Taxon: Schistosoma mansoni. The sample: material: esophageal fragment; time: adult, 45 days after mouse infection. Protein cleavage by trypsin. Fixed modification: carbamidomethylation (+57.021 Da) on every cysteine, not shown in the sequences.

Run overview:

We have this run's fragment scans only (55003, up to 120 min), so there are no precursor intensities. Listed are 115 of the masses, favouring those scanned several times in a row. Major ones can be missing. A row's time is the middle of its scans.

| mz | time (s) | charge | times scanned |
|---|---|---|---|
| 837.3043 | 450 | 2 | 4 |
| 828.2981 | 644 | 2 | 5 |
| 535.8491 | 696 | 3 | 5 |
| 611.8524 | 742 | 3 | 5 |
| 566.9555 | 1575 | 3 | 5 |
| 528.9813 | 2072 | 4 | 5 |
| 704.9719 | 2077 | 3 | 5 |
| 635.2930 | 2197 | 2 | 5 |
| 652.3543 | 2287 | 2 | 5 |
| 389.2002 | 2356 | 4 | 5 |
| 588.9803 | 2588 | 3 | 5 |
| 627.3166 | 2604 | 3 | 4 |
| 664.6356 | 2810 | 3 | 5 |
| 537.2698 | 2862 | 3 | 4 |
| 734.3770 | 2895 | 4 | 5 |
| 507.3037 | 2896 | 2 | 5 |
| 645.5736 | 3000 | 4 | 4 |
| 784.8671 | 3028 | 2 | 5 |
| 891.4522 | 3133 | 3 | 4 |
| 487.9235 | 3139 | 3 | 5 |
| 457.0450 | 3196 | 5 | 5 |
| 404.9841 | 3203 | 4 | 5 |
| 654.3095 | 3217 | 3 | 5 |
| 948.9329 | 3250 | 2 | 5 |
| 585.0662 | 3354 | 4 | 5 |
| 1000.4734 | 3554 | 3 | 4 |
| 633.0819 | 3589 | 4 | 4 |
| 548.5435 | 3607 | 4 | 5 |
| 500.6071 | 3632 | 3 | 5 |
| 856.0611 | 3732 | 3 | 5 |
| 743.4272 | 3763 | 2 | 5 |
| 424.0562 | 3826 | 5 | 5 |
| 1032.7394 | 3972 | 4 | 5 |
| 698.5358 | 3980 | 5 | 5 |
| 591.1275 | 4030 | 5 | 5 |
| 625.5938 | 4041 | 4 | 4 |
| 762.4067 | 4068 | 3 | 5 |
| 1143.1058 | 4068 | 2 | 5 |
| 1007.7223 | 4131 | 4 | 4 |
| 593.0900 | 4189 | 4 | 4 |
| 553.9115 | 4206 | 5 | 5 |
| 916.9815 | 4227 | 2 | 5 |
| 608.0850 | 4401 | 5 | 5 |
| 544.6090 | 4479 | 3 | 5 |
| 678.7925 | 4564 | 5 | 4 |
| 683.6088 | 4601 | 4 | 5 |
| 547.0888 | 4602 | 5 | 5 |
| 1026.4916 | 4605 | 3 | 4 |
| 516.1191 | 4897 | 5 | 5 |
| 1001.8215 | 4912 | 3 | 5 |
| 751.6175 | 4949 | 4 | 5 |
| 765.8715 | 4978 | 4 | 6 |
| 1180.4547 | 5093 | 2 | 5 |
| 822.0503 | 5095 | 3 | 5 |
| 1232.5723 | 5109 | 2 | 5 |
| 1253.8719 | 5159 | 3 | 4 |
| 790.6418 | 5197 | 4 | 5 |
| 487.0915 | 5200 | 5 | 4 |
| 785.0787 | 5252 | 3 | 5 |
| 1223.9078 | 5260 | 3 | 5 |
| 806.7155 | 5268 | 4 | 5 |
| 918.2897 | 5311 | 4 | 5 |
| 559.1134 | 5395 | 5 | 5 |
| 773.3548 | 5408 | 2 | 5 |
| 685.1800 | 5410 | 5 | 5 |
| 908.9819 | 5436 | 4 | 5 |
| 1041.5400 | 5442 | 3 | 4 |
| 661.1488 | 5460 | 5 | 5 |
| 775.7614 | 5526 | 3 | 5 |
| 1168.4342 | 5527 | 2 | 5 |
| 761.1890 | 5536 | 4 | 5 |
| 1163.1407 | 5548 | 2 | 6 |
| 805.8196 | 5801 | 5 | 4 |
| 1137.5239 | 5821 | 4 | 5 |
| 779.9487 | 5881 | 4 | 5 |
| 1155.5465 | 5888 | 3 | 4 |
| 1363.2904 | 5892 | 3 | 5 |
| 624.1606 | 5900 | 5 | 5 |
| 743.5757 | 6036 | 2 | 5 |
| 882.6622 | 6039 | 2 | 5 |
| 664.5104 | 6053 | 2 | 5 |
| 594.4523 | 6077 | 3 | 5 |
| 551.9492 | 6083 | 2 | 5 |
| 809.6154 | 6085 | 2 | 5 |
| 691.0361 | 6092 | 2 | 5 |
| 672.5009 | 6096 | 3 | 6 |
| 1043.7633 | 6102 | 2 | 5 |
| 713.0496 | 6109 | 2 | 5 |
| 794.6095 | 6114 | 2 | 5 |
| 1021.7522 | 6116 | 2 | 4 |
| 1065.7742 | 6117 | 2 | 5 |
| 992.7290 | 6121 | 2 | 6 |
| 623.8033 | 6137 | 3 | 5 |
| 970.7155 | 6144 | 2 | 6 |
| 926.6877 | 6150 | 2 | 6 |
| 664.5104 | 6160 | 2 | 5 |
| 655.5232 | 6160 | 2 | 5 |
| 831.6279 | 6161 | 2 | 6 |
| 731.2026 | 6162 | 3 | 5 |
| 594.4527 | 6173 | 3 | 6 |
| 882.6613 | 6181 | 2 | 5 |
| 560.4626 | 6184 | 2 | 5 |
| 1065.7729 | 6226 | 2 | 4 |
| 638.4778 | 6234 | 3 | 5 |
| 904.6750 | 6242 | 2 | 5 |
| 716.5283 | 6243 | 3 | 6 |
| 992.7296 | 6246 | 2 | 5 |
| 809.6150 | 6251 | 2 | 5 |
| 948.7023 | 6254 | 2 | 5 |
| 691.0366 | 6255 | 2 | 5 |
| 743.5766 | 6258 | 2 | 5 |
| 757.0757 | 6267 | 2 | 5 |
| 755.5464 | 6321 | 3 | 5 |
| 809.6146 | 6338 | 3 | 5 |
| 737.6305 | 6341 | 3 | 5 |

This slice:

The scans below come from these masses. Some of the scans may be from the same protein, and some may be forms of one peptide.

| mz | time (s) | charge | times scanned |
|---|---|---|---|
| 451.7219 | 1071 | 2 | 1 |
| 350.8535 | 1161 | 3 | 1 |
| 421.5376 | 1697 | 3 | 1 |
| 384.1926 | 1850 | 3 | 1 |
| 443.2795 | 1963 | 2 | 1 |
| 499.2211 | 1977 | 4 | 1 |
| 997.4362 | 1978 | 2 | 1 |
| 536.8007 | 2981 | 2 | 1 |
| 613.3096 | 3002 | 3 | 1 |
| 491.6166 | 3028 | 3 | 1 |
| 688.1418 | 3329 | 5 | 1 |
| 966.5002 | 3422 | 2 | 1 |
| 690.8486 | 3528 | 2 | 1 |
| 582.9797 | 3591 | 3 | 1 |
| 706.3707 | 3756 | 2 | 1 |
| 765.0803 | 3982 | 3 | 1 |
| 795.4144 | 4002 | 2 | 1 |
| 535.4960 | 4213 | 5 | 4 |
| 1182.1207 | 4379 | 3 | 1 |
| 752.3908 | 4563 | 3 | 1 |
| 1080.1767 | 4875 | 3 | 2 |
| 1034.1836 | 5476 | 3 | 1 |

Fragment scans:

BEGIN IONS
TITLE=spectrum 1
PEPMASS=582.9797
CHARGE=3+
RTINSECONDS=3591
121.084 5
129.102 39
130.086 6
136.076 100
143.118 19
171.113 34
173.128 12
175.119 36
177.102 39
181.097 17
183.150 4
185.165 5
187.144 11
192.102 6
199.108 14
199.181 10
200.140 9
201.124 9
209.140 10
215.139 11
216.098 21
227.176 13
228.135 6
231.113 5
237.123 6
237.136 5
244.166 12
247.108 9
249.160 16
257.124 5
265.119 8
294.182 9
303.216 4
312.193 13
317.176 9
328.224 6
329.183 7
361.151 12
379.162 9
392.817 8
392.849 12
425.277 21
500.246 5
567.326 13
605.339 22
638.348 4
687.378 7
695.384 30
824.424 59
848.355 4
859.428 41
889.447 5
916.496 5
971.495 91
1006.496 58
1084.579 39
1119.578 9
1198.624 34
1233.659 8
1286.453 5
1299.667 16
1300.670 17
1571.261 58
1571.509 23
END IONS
ID: LGIYTNLFEQYTKR picked at isotope +1 (prob. 99%)
Annotated peaks: 136.08 is immonium Y, 143.12 is a2, 171.11 is b2, 175.12 is y1, 200.14 is int(NL-CO), 216.10 is int(TN), 228.14 is int(NL), 237.12 is int(YT-CO), 247.11 is int(YT-H2O), 265.12 is int(YT), 303.22 is y2, 329.18 is int(TNL), 361.15 is int(YTN-H2O), 379.16 is int(YTN), 567.33 is y4, 695.38 is y5, 824.42 is y6, 971.50 is y7, 1084.58 is y8, 1198.62 is y9, 1299.67 is y10, 1300.67 is y10 iso1

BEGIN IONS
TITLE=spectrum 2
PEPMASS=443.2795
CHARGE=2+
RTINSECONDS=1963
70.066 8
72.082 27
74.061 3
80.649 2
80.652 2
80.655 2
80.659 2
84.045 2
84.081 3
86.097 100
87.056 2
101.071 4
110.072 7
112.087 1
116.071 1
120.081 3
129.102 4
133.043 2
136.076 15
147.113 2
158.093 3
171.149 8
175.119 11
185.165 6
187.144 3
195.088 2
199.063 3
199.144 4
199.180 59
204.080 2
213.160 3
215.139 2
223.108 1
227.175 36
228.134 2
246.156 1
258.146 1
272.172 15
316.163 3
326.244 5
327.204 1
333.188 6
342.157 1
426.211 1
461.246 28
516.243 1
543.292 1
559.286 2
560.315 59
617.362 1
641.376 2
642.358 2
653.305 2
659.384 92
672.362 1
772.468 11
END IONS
ID: LLVVQSAR (prob. 99%)
Annotated peaks: 72.08 is immonium V, 84.05 is immonium Q-NH3, 86.10 is immonium L/I, 101.07 is immonium Q, 112.09 is immonium R-NH3, 158.09 is y1-NH3, 171.15 is int(VV-CO), 175.12 is y1, 185.17 is int(LV-CO), 199.14 is int(VV), 199.18 is a2, 213.16 is int(LV), 227.18 is b2, 228.13 is int(VQ), 246.16 is y2, 316.16 is y3-NH3, 326.24 is b3, 327.20 is int(VVQ), 333.19 is y3, 461.25 is y4, 543.29 is y5-NH3, 560.32 is y5, 641.38 is y6-H2O, 642.36 is y6-NH3, 659.38 is y6, 772.47 is y7

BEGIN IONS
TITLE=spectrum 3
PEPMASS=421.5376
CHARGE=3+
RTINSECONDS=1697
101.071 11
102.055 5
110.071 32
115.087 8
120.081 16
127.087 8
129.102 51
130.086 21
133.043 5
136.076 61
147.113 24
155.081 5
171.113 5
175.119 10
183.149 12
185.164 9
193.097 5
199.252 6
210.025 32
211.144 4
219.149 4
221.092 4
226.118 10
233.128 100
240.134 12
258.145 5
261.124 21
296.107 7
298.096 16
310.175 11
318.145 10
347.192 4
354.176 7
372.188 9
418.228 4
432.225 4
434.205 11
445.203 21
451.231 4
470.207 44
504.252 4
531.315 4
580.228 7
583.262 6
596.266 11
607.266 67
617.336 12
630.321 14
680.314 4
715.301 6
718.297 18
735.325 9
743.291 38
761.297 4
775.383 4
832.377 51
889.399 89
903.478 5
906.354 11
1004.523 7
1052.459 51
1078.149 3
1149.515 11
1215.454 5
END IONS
ID: LPYGPQHCYK (prob. 99%)
Annotated peaks: 101.07 is immonium Q, 110.07 is immonium H, 127.09 is int(GP-CO), 129.10 is y1-H2O, 130.09 is y1-NH3, 133.04 is immonium C(cam), 136.08 is immonium Y, 147.11 is y1, 155.08 is int(GP), 183.15 is a2, 193.10 is int(YG-CO), 211.14 is b2, 221.09 is int(YG), 226.12 is int(PQ), 233.13 is int(PY-CO), 261.12 is int(PY), 298.10 is int(HC), 310.18 is y2, 318.15 is int(PYG), 445.20 is y7 2+, 470.21 is y3, 607.27 is y4, 680.31 is int(PYGPQH), 718.30 is y5-NH3, 735.33 is y5, 775.38 is b7-H2O, 832.38 is y6, 889.40 is y7, 1052.46 is y8, 1149.52 is y9
Likely interfering peptide: EKNPLPTKEDIAAEK (4+), giving 258.15 is b2, 347.19 is y3, 372.19 is b3, 418.23 is y4, 531.32 is y5, 903.48 is y8, 1004.52 is y9

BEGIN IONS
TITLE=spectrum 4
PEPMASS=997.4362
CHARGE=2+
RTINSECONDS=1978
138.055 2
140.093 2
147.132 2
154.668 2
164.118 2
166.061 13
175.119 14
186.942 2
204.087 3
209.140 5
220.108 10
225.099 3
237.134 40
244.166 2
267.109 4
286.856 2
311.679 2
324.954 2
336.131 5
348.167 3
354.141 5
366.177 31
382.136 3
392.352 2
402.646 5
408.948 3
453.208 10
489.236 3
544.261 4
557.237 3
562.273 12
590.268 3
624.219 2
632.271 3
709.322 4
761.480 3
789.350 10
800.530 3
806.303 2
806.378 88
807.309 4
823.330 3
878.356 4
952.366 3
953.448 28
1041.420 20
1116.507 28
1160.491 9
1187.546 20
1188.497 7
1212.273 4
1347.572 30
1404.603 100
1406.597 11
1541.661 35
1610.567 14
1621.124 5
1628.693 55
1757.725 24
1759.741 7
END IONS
ID: VHESHGCAYFPYGGQER (prob. 99%)
Annotated peaks: 175.12 is y1, 209.14 is a2, 225.10 is int(SH), 237.13 is b2, 267.11 is int(HE), 336.13 is int(HES-H2O), 348.17 is b3-H2O, 354.14 is int(HES), 366.18 is b3, 453.21 is b4, 489.24 is y4, 562.27 is a5, 590.27 is b5, 632.27 is int(PYGGQE), 709.32 is y6, 789.35 is y7-NH3, 806.38 is y7, 878.36 is b8, 953.45 is y8, 1041.42 is b9, 1116.51 is y9, 1160.49 is a10, 1187.55 is y10, 1188.50 is b10, 1347.57 is y11, 1404.60 is y12, 1541.66 is y13, 1628.69 is y14, 1757.73 is y15

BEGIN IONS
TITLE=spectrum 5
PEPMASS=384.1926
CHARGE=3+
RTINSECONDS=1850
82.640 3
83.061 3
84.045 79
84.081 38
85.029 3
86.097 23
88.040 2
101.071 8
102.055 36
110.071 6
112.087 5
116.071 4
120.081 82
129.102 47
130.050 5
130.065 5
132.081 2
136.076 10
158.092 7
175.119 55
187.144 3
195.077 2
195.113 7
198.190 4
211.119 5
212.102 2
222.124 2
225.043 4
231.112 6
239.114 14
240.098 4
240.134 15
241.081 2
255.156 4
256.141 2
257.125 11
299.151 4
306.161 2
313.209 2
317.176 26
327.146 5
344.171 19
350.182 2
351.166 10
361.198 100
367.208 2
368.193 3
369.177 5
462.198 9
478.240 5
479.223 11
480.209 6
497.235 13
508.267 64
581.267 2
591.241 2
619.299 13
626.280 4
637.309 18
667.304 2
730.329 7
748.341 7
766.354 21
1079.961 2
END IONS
ID: QQKEEFWR (prob. 99%)
Annotated peaks: 84.05 is immonium E-H2O, 84.08 is immonium K-NH3, 101.07 is a1, 102.06 is immonium E, 112.09 is immonium R-NH3, 120.08 is immonium F, 158.09 is y1-NH3, 175.12 is y1, 239.11 is b2-H2O, 240.10 is b2-NH3, 257.13 is b2, 344.17 is y2-NH3, 361.20 is y2, 367.21 is b3-H2O, 368.19 is b3-NH3, 497.24 is b4-NH3, 508.27 is y3, 619.30 is y4-H2O, 626.28 is b5-NH3, 637.31 is y4, 748.34 is y5-H2O, 766.35 is y5

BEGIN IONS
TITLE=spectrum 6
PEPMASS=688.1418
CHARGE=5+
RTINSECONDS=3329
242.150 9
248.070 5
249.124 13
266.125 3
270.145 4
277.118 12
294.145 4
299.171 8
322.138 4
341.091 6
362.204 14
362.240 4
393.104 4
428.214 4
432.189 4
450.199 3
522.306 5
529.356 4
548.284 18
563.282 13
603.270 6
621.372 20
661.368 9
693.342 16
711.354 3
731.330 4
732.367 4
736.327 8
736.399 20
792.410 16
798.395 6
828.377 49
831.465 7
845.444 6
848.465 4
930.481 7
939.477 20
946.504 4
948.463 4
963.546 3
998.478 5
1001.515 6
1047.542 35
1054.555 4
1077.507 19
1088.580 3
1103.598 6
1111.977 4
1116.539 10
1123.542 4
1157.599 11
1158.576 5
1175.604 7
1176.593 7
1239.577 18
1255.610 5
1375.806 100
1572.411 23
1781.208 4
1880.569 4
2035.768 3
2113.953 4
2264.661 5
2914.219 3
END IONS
ID: GIQSCLSWIHQTDGRVPSNAIDAGHDVYIAR (prob. 60%)
Annotated peaks: 299.17 is b3, 522.31 is y4, 621.37 is y5, 736.40 is y6, 930.48 is y8, 1001.52 is y9, 1116.54 is y10

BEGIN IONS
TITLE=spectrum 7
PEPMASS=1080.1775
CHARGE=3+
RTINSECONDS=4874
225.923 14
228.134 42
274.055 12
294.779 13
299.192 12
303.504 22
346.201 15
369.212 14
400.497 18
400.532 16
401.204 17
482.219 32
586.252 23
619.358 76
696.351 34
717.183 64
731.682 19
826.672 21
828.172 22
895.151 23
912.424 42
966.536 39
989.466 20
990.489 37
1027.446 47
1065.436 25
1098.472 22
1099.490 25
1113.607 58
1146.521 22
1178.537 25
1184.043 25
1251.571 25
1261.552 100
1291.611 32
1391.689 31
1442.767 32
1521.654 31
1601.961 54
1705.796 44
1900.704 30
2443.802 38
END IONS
ID: ALDTPADEHDILVNTIMQYADTDTICFR (prob. 90%)
Annotated peaks: 401.20 is b4, 482.22 is y3, 696.35 is y5, 912.42 is y7, 989.47 is b18 2+, 1027.45 is y8, 1065.44 is b10, 1098.47 is y9, 1178.54 is b11, 1261.55 is y10, 1291.61 is b12

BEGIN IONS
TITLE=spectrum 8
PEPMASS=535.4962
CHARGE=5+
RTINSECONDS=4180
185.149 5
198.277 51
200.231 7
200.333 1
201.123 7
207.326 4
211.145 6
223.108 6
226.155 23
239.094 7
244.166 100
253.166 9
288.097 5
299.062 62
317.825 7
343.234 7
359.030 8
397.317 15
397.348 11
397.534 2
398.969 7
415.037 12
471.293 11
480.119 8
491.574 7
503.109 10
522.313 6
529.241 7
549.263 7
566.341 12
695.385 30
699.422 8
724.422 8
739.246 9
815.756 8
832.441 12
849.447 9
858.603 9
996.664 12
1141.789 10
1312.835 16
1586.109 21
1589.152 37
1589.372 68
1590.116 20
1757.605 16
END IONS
ID: LRPAQEHLAGFIHRYQNWLVPK (prob. 60%)
Annotated peaks: 226.16 is y2-H2O, 244.17 is y2, 253.17 is b2-NH3, 343.23 is y3, 566.34 is b5, 695.39 is b6, 832.44 is b7

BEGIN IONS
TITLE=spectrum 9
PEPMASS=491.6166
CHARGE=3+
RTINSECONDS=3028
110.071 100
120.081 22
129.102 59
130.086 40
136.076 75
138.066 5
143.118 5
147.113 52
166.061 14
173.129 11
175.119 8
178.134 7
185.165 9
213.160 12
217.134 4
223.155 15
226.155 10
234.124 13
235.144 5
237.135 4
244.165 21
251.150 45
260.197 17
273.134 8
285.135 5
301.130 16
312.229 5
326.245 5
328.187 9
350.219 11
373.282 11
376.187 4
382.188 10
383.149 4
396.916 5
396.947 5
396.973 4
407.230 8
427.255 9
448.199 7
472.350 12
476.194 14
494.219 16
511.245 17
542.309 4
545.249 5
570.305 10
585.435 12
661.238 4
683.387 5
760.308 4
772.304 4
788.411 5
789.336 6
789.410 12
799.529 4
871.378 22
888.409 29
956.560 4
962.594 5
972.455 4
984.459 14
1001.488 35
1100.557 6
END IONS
ID: KMNHYDVLVLIK (prob. 99%)
Annotated peaks: 110.07 is immonium H, 129.10 is y1-H2O, 130.09 is y1-NH3, 136.08 is immonium Y, 147.11 is y1, 185.17 is int(VL-CO), 213.16 is int(VL), 260.20 is y2, 273.13 is int(HY-CO), 301.13 is int(HY), 312.23 is int(VLV), 326.25 is int(LVL), 328.19 is int(DVL), 373.28 is y3, 383.15 is int(MNH), 427.26 is int(DVLV), 472.35 is y4, 494.22 is b4-NH3, 511.25 is b4, 585.44 is y5, 772.30 is b6-NH3, 789.34 is b6, 799.53 is y7, 871.38 is b7-NH3, 888.41 is b7, 962.59 is y8, 984.46 is b8-NH3, 1001.49 is b8, 1100.56 is b9
Likely interfering peptide: LHVYGLPFHYPK (3+), giving 244.17 is y2, 251.15 is b2, 350.22 is b3, 407.23 is y3, 570.31 is b5, 683.39 is b6, 788.41 is y6

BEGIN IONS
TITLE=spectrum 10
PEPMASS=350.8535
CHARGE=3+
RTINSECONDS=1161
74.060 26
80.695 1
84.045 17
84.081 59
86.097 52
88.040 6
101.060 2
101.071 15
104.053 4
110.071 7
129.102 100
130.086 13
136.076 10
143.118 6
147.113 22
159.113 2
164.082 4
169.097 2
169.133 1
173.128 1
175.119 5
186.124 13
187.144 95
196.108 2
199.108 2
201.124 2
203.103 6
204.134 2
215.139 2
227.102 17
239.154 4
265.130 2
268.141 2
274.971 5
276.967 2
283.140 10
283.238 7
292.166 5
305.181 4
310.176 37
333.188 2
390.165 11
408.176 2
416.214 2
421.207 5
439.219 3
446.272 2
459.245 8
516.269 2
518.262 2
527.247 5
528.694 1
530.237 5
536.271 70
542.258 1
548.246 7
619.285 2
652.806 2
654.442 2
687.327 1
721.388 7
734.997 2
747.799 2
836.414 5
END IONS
ID: TIDGKPEYK (prob. 99%)
Annotated peaks: 74.06 is y1 2+, 84.05 is immonium E-H2O, 84.08 is immonium K-NH3, 86.10 is immonium L/I, 88.04 is immonium D, 129.10 is y1-H2O, 130.09 is y1-NH3, 136.08 is immonium Y, 147.11 is y1, 186.12 is int(GK), 187.14 is a2, 199.11 is int(PE-CO), 215.14 is b2, 227.10 is int(PE), 292.17 is y2-H2O, 310.18 is y2, 390.17 is int(PEY), 421.21 is y3-H2O, 439.22 is y3, 518.26 is y4-H2O, 536.27 is y4, 721.39 is y6, 836.41 is y7

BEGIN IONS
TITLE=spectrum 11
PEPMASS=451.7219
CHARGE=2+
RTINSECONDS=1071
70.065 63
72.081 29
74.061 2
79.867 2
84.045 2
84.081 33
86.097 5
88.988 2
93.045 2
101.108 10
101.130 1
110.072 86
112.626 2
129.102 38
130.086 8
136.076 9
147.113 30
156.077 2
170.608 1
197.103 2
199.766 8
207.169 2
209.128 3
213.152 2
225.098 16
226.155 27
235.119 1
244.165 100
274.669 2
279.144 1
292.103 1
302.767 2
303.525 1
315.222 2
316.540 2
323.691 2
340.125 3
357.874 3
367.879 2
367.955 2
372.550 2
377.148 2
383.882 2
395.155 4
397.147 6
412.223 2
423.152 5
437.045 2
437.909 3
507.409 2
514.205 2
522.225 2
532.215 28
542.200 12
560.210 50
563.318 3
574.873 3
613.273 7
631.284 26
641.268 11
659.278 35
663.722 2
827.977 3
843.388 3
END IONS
ID: HSN[Deamidated]GYVPK (prob. 99%)
Annotated peaks: 70.07 is immonium P, 72.08 is immonium V, 84.08 is immonium K-NH3, 101.11 is immonium K, 110.07 is immonium H, 129.10 is y1-H2O, 130.09 is y1-NH3, 136.08 is immonium Y, 147.11 is y1, 197.10 is a2, 225.10 is b2, 226.16 is y2-H2O, 244.17 is y2, 340.13 is b3, 397.15 is b4, 423.15 is int(SN[Deamidated]GY), 532.22 is a5, 542.20 is b5-H2O, 560.21 is b5, 563.32 is y5, 631.28 is a6, 641.27 is b6-H2O, 659.28 is b6

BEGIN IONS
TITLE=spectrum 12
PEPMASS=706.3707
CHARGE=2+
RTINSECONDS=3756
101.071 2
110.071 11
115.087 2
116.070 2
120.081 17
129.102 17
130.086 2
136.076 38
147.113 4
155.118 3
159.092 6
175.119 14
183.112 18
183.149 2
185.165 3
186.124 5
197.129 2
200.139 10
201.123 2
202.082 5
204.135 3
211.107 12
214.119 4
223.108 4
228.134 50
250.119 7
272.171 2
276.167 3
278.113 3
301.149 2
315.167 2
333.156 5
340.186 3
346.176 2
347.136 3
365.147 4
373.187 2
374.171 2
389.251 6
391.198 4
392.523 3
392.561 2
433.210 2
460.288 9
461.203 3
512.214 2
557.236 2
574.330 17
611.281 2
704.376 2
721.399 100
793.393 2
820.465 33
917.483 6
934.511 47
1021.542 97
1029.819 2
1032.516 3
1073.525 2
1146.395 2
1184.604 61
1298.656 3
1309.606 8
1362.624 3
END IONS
ID: LNYSNVFNALTR (prob. 99%)
Annotated peaks: 120.08 is immonium F, 136.08 is immonium Y, 175.12 is y1, 186.12 is int(NV-CO), 200.14 is a2, 202.08 is int(SN), 211.11 is b2-NH3, 214.12 is int(NV), 228.13 is b2, 250.12 is int(NY-CO), 276.17 is y2, 278.11 is int(NY), 301.15 is int(SNV), 333.16 is int(FNA), 347.14 is int(NYS-H2O), 365.15 is int(NYS), 373.19 is b3-H2O, 374.17 is b3-NH3, 389.25 is y3, 391.20 is b3, 460.29 is y4, 461.20 is b4-NH3, 574.33 is y5, 704.38 is y6-NH3, 721.40 is y6, 820.47 is y7, 917.48 is y8-NH3, 934.51 is y8, 1021.54 is y9, 1184.60 is y10, 1298.66 is y11

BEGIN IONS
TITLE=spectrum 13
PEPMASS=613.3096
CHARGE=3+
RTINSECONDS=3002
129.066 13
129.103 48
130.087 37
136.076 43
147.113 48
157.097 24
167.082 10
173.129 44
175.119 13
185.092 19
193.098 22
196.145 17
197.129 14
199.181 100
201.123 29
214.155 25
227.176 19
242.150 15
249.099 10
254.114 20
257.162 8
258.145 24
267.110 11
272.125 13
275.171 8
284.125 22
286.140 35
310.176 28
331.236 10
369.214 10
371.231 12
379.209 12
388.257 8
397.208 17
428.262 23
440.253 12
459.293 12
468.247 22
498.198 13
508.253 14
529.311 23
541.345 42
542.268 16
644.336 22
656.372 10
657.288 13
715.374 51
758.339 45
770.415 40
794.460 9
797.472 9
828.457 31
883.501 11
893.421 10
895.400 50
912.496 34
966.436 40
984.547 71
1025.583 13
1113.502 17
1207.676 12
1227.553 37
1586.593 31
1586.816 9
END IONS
ID: LIPSSINFAHTDTMYK (prob. 99%)
Annotated peaks: 129.10 is y1-H2O, 130.09 is y1-NH3, 136.08 is immonium Y, 147.11 is y1, 199.18 is a2, 227.18 is b2, 254.11 is int(PSS-H2O), 272.13 is int(PSS), 310.18 is y2, 542.27 is y4, 657.29 is y5, 758.34 is y6, 895.40 is y7, 966.44 is y8, 1113.50 is y9, 1227.55 is y10

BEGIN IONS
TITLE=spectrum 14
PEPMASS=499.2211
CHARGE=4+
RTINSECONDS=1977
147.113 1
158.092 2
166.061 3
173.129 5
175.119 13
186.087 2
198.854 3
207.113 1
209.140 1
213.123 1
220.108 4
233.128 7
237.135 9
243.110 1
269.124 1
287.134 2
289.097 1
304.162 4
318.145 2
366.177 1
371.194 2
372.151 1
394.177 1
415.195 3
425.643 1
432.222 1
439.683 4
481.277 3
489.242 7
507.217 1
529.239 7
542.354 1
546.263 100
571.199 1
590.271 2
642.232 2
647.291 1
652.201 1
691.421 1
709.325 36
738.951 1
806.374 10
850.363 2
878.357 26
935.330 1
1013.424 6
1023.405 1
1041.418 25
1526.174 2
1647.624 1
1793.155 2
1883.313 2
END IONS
The same neutral mass as scan 4, in a different charge state and at about the same time. Shared peaks include that scan's b3, b5, b8, b9, y1, y4, y6 and y7.
ID: VHESHGCAYFPYGGQER (prob. 99%)
Annotated peaks: 158.09 is y1-NH3, 175.12 is y1, 186.09 is int(GQ), 209.14 is a2, 237.14 is b2, 243.11 is int(GGQ), 287.13 is y2-NH3, 289.10 is int(GCA), 304.16 is y2, 318.15 is int(PYG), 366.18 is b3, 372.15 is int(GGQE), 415.20 is y3-NH3, 432.22 is y3, 439.68 is b8 2+, 489.24 is y4, 529.24 is y5-NH3, 546.26 is y5, 590.27 is b5, 647.29 is b6, 709.33 is y6, 806.37 is y7, 850.36 is a8, 878.36 is b8, 1013.42 is a9, 1023.41 is b9-H2O, 1041.42 is b9

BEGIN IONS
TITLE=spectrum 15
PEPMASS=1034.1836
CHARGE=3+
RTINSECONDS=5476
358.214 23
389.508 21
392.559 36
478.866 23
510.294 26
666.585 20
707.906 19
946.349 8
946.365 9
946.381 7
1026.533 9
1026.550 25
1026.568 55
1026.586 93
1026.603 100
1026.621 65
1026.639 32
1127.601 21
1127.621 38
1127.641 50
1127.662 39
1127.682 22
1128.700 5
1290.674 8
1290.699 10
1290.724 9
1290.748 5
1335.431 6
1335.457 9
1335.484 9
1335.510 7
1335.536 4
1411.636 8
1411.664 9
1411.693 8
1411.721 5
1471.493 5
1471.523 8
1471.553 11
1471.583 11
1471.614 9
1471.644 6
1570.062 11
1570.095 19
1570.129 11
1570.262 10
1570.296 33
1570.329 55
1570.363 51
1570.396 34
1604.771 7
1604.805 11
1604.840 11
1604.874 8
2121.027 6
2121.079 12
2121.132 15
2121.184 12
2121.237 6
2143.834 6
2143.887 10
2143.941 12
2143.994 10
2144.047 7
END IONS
ID: SGFEYMDPFIPVLAENYTPTEINALLR (prob. 60%)
Annotated peaks: 1026.59 is y9, 1127.60 is y20-NH3 2+, 1127.64 is y10, 1290.70 is y11, 1604.84 is y14

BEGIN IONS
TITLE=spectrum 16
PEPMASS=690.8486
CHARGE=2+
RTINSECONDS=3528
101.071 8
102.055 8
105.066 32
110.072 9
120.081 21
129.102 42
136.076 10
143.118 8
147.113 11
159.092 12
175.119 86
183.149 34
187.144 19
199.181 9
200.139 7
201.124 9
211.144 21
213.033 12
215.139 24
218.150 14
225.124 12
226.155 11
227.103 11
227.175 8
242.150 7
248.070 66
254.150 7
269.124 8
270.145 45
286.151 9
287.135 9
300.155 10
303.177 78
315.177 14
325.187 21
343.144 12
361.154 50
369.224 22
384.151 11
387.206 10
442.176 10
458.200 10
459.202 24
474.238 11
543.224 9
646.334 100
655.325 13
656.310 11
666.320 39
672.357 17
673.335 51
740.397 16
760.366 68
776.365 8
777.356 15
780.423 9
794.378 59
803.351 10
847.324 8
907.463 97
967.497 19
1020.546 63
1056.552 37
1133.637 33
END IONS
ID: SCLLLQFTDQR (prob. 99%)
Annotated peaks: 101.07 is immonium Q, 120.08 is immonium F, 175.12 is y1, 199.18 is int(LL-CO), 227.18 is int(LL), 242.15 is int(LQ), 248.07 is b2, 286.15 is y2-NH3, 303.18 is y2, 343.14 is b3-H2O, 361.15 is b3, 387.21 is int(CLL), 474.24 is b4, 666.32 is y5, 776.37 is y6-H2O, 777.36 is y6-NH3, 794.38 is y6, 907.46 is y7, 1020.55 is y8, 1133.64 is y9

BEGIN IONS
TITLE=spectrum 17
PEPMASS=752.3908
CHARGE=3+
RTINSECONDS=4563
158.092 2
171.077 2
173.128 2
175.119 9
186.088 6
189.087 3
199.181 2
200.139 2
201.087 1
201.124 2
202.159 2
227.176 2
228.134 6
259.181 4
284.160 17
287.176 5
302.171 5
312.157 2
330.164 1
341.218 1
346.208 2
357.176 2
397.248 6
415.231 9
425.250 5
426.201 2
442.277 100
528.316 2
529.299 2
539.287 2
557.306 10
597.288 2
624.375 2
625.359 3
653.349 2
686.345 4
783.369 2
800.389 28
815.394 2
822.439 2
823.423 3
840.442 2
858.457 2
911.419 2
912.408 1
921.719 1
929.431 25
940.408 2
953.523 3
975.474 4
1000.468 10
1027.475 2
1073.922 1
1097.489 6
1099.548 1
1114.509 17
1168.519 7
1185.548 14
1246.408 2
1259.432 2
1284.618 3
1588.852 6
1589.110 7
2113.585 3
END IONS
ID: STLLNLESIVANAENEDPAVR (prob. 99%)
Annotated peaks: 158.09 is y1-NH3, 171.08 is b2-H2O, 173.13 is int(SI-CO), 175.12 is y1, 186.09 is int(AN), 189.09 is b2, 199.18 is int(LL-CO), 200.14 is int(LN-CO), 201.09 is int(AE), 201.12 is int(SI), 227.18 is int(LL), 228.13 is int(LN), 284.16 is b3-H2O, 302.17 is b3, 312.16 is int(LES-H2O), 330.16 is int(LES), 341.22 is int(LLN), 357.18 is int(NLE), 397.25 is b4-H2O, 425.25 is y4-NH3, 442.28 is y4, 529.30 is b5, 557.31 is y5, 624.38 is b6-H2O, 625.36 is b6-NH3, 686.35 is y6, 783.37 is y7-NH3, 800.39 is y7, 840.44 is b8-H2O, 858.46 is b8, 911.42 is y8-H2O, 912.41 is y8-NH3, 929.43 is y8, 953.52 is b9-H2O, 1000.47 is y9, 1097.49 is y10-NH3, 1114.51 is y10, 1168.52 is y11-NH3, 1185.55 is y11, 1284.62 is y12

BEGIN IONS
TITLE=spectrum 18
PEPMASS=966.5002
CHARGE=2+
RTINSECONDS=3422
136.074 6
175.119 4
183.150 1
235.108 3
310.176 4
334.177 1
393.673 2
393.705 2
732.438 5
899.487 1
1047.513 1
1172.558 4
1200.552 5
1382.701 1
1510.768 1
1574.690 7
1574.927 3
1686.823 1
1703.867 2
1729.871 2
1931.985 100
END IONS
ID: YAVVGGITSSNEPLYIAR + a sodium ion in place of a proton (+21.982 Da) (site open) (prob. 40%)
Annotated peaks: 136.07 is immonium Y, 175.12 is y1, 235.11 is b2, 334.18 is b3, 732.44 is y6, 1172.56 is a12, 1200.55 is b12, 1686.82 is b16, 1931.99 is parent

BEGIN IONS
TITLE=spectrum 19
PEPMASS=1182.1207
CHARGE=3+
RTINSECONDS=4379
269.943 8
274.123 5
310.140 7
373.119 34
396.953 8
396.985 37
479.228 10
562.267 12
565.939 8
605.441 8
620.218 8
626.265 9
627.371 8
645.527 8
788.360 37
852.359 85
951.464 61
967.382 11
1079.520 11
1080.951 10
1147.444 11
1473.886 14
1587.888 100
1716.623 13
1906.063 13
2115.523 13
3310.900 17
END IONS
ID: ICLSFDFICDGEPDCPDEYDEDPEM[Oxidation]CTAK (prob. 60%)
Annotated peaks: 274.12 is b2, 373.12 is int(PDC), 479.23 is y4, 562.27 is y5-CH4SO, 620.22 is int(PDEYD), 626.27 is y5, 788.36 is y7-CH4SO, 852.36 is y7, 967.38 is y8

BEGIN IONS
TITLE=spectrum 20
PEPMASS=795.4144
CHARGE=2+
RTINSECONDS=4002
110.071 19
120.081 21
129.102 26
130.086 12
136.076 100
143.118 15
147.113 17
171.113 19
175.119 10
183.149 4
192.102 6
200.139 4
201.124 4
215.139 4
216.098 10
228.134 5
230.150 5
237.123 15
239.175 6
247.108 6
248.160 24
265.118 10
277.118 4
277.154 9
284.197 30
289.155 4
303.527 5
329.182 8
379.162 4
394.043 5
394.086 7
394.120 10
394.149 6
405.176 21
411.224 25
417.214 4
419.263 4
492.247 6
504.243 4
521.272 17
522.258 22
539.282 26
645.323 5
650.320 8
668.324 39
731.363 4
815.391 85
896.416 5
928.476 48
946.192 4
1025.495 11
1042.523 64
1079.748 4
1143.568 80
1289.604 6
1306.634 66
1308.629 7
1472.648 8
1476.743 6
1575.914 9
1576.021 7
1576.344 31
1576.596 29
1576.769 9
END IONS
ID: LGIYTNLFEQYTK (prob. 99%)
Annotated peaks: 120.08 is immonium F, 129.10 is y1-H2O, 130.09 is y1-NH3, 136.08 is immonium Y, 143.12 is a2, 147.11 is y1, 171.11 is b2, 200.14 is int(NL-CO), 216.10 is int(TN), 228.13 is int(NL), 230.15 is y2-H2O, 237.12 is int(YT-CO), 247.11 is int(YT-H2O), 248.16 is y2, 265.12 is int(YT), 277.12 is int(FE), 277.15 is int(IY), 284.20 is b3, 329.18 is int(TNL), 379.16 is int(YTN), 405.18 is int(FEQ), 411.22 is y3, 492.25 is int(IYTN), 504.24 is int(NLFE), 521.27 is y4-H2O, 522.26 is y4-NH3, 539.28 is y4, 645.32 is b6-NH3, 650.32 is y5-H2O, 668.32 is y5, 815.39 is y6, 928.48 is y7, 1025.50 is y8-NH3, 1042.52 is y8, 1143.57 is y9, 1289.60 is y10-NH3, 1306.63 is y10, 1476.74 is y12

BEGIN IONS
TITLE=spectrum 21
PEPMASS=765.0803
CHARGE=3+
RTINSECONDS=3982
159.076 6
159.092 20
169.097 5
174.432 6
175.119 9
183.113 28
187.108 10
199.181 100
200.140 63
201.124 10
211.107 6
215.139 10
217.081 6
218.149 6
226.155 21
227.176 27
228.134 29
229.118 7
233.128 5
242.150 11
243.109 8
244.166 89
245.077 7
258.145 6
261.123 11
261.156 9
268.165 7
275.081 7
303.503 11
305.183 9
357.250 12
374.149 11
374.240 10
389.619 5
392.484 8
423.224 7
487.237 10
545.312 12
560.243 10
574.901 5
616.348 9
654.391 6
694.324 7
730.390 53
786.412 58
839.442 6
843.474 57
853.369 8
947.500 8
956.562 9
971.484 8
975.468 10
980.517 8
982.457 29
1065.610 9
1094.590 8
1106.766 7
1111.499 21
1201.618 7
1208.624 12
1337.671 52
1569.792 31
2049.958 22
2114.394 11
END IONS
ID: LLSSDRNPPIDELINAGMLPK (prob. 99%)
Annotated peaks: 183.11 is int(LS-H2O), 199.18 is a2, 200.14 is int(IN-CO), 201.12 is int(LS), 217.08 is int(DE-CO), 226.16 is y2-H2O, 227.18 is b2, 228.13 is int(IN), 229.12 is int(ID), 243.11 is int(NAG), 244.17 is y2, 245.08 is int(DE), 357.25 is y3, 374.15 is int(NAGM), 423.22 is int(PPID), 545.31 is y5, 616.35 is y6, 730.39 is y7, 786.41 is b7, 839.44 is b15 2+, 843.47 is y8, 956.56 is y9, 980.52 is b9, 1208.62 is b11, 1337.67 is b12

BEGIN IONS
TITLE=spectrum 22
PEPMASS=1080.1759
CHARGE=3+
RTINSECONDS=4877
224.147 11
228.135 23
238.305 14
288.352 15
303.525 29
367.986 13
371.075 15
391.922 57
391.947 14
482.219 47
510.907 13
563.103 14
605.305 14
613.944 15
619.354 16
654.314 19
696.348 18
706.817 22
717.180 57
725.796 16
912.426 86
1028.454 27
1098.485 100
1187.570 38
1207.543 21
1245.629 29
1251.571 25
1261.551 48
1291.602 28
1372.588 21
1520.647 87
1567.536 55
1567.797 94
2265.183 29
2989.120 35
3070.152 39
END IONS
The same precursor as scan 7 and at about the same time. Shared peaks include that scan's b12, y3, y5, y7, y9 and y10.
ID: ALDTPADEHDILVNTIMQYADTDTICFR (prob. 90%)
Annotated peaks: 482.22 is y3, 696.35 is y5, 912.43 is y7, 1098.49 is y9, 1261.55 is y10, 1291.60 is b12, 1372.59 is y11-NH3, 1520.65 is y12

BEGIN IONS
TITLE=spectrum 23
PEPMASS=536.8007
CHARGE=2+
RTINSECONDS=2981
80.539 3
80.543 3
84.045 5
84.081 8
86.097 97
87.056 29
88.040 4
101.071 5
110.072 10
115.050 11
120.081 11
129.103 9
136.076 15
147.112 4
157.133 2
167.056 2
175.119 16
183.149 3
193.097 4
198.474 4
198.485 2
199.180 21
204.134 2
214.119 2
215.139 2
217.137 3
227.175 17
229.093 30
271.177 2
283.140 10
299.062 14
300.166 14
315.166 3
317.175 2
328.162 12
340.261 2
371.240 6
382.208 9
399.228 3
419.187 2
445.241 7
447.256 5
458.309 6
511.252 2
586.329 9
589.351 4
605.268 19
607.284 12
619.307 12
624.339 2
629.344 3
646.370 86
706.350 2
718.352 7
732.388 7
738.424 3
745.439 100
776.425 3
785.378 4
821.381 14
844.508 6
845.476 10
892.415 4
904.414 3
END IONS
ID: GGNVVGMGLLR (prob. 99%)
Annotated peaks: 86.10 is immonium L/I, 87.06 is a2, 115.05 is b2, 175.12 is y1, 199.18 is int(LL-CO), 214.12 is int(NV), 227.18 is int(LL), 229.09 is b3, 271.18 is y2-NH3, 300.17 is a4, 328.16 is b4, 458.31 is y4, 589.35 is y5, 629.34 is y6-NH3, 646.37 is y6, 745.44 is y7, 844.51 is y8

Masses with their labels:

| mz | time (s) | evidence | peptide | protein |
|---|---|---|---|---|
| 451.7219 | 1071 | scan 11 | HSN[Deamidated]GYVPK | DUF3421 domain-containing protein (G4V7P2) |
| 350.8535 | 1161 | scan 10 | TIDGKPEYK | Mitochondrial 2-oxoglutarate/malate carrier protein (G4V6B1) |
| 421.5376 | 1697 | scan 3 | LPYGPQHCYK | DUF3421 domain-containing protein (G4V7P2) |
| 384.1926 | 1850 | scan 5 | QQKEEFWR | Prohormone-4 (G4LZA8) |
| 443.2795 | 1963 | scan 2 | LLVVQSAR | Importin subunit alpha (G4LY37) |
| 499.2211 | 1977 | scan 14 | VHESHGCAYFPYGGQER | DUF3421 domain-containing protein (G4V7P2) |
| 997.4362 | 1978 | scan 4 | VHESHGCAYFPYGGQER | DUF3421 domain-containing protein (G4V7P2) |
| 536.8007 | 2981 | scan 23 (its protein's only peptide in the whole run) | GGNVVGMGLLR | Putative ribose-phosphate pyrophosphokinase 1,2 (G4VHZ6) (rests on one peptide) |
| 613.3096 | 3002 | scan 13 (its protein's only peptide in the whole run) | LIPSSINFAHTDTMYK | Thioredoxin_16 domain-containing protein (A0A3Q0KFR7) (rests on one peptide) |
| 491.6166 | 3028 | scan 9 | KMNHYDVLVLIK | DUF3421 domain-containing protein (G4V7P2) |
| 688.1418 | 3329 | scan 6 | GIQSCLSWIHQTDGRVPSNAIDAGHDVYIAR (uncertain) | DUF3421 domain-containing protein (G4V7P2), if the peptide is right |
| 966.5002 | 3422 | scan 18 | YAVVGGITSSNEPLYIAR plus a sodium ion in place of a proton (+21.982 Da), site not determined (only a guess) | DUF3421 domain-containing protein (G4V7P2), if the peptide is right |
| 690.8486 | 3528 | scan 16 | SCLLLQFTDQR | Putative rab-2,4,14 (G4VQ12) |
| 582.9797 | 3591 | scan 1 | LGIYTNLFEQYTKR picked at isotope +1 | Mitochondrial 2-oxoglutarate/malate carrier protein (G4V6B1) |
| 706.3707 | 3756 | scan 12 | LNYSNVFNALTR | Mitochondrial 2-oxoglutarate/malate carrier protein (G4V6B1) |
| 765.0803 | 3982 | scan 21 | LLSSDRNPPIDELINAGMLPK | Importin subunit alpha (G4LY37) |
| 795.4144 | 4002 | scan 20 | LGIYTNLFEQYTK | Mitochondrial 2-oxoglutarate/malate carrier protein (G4V6B1) |
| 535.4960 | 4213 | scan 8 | LRPAQEHLAGFIHRYQNWLVPK (uncertain) | Prohormone-4 (G4LZA8), if the peptide is right |
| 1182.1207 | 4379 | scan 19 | ICLSFDFICDGEPDCPDEYDEDPEM[Oxidation]CTAK (uncertain) | Prohormone-4 (G4LZA8), if the peptide is right |
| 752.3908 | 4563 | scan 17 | STLLNLESIVANAENEDPAVR | Importin subunit alpha (G4LY37) |
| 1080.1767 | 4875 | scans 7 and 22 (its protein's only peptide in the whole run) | ALDTPADEHDILVNTIMQYADTDTICFR | ATP synthase mitochondrial F1 complex assembly factor 2 (A0A5K4FBB9) (rests on one peptide) |
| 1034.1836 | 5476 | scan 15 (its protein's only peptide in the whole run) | SGFEYMDPFIPVLAENYTPTEINALLR (uncertain) | Small ribosomal subunit protein mS29 (G4VB00), if the peptide is right (rests on one peptide) |

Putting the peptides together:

- Scans 1, 10, 12 and 20: 4 peptides of Mitochondrial 2-oxoglutarate/malate carrier protein (G4V6B1). These scans cover residues 90-103, 150-161 and 243-251 of its 314 residues.
- Scans 2, 17 and 21: 3 peptides of Importin subunit alpha (G4LY37). These scans cover residues 72-100 and 102-122 of its 537 residues.
- Scans 3, 4, 9, 11 and 14: 4 peptides of DUF3421 domain-containing protein (G4V7P2). These scans cover residues 78-87, 91-98 and 128-156 of its 156 residues. Scans 6 and 18 may belong here too.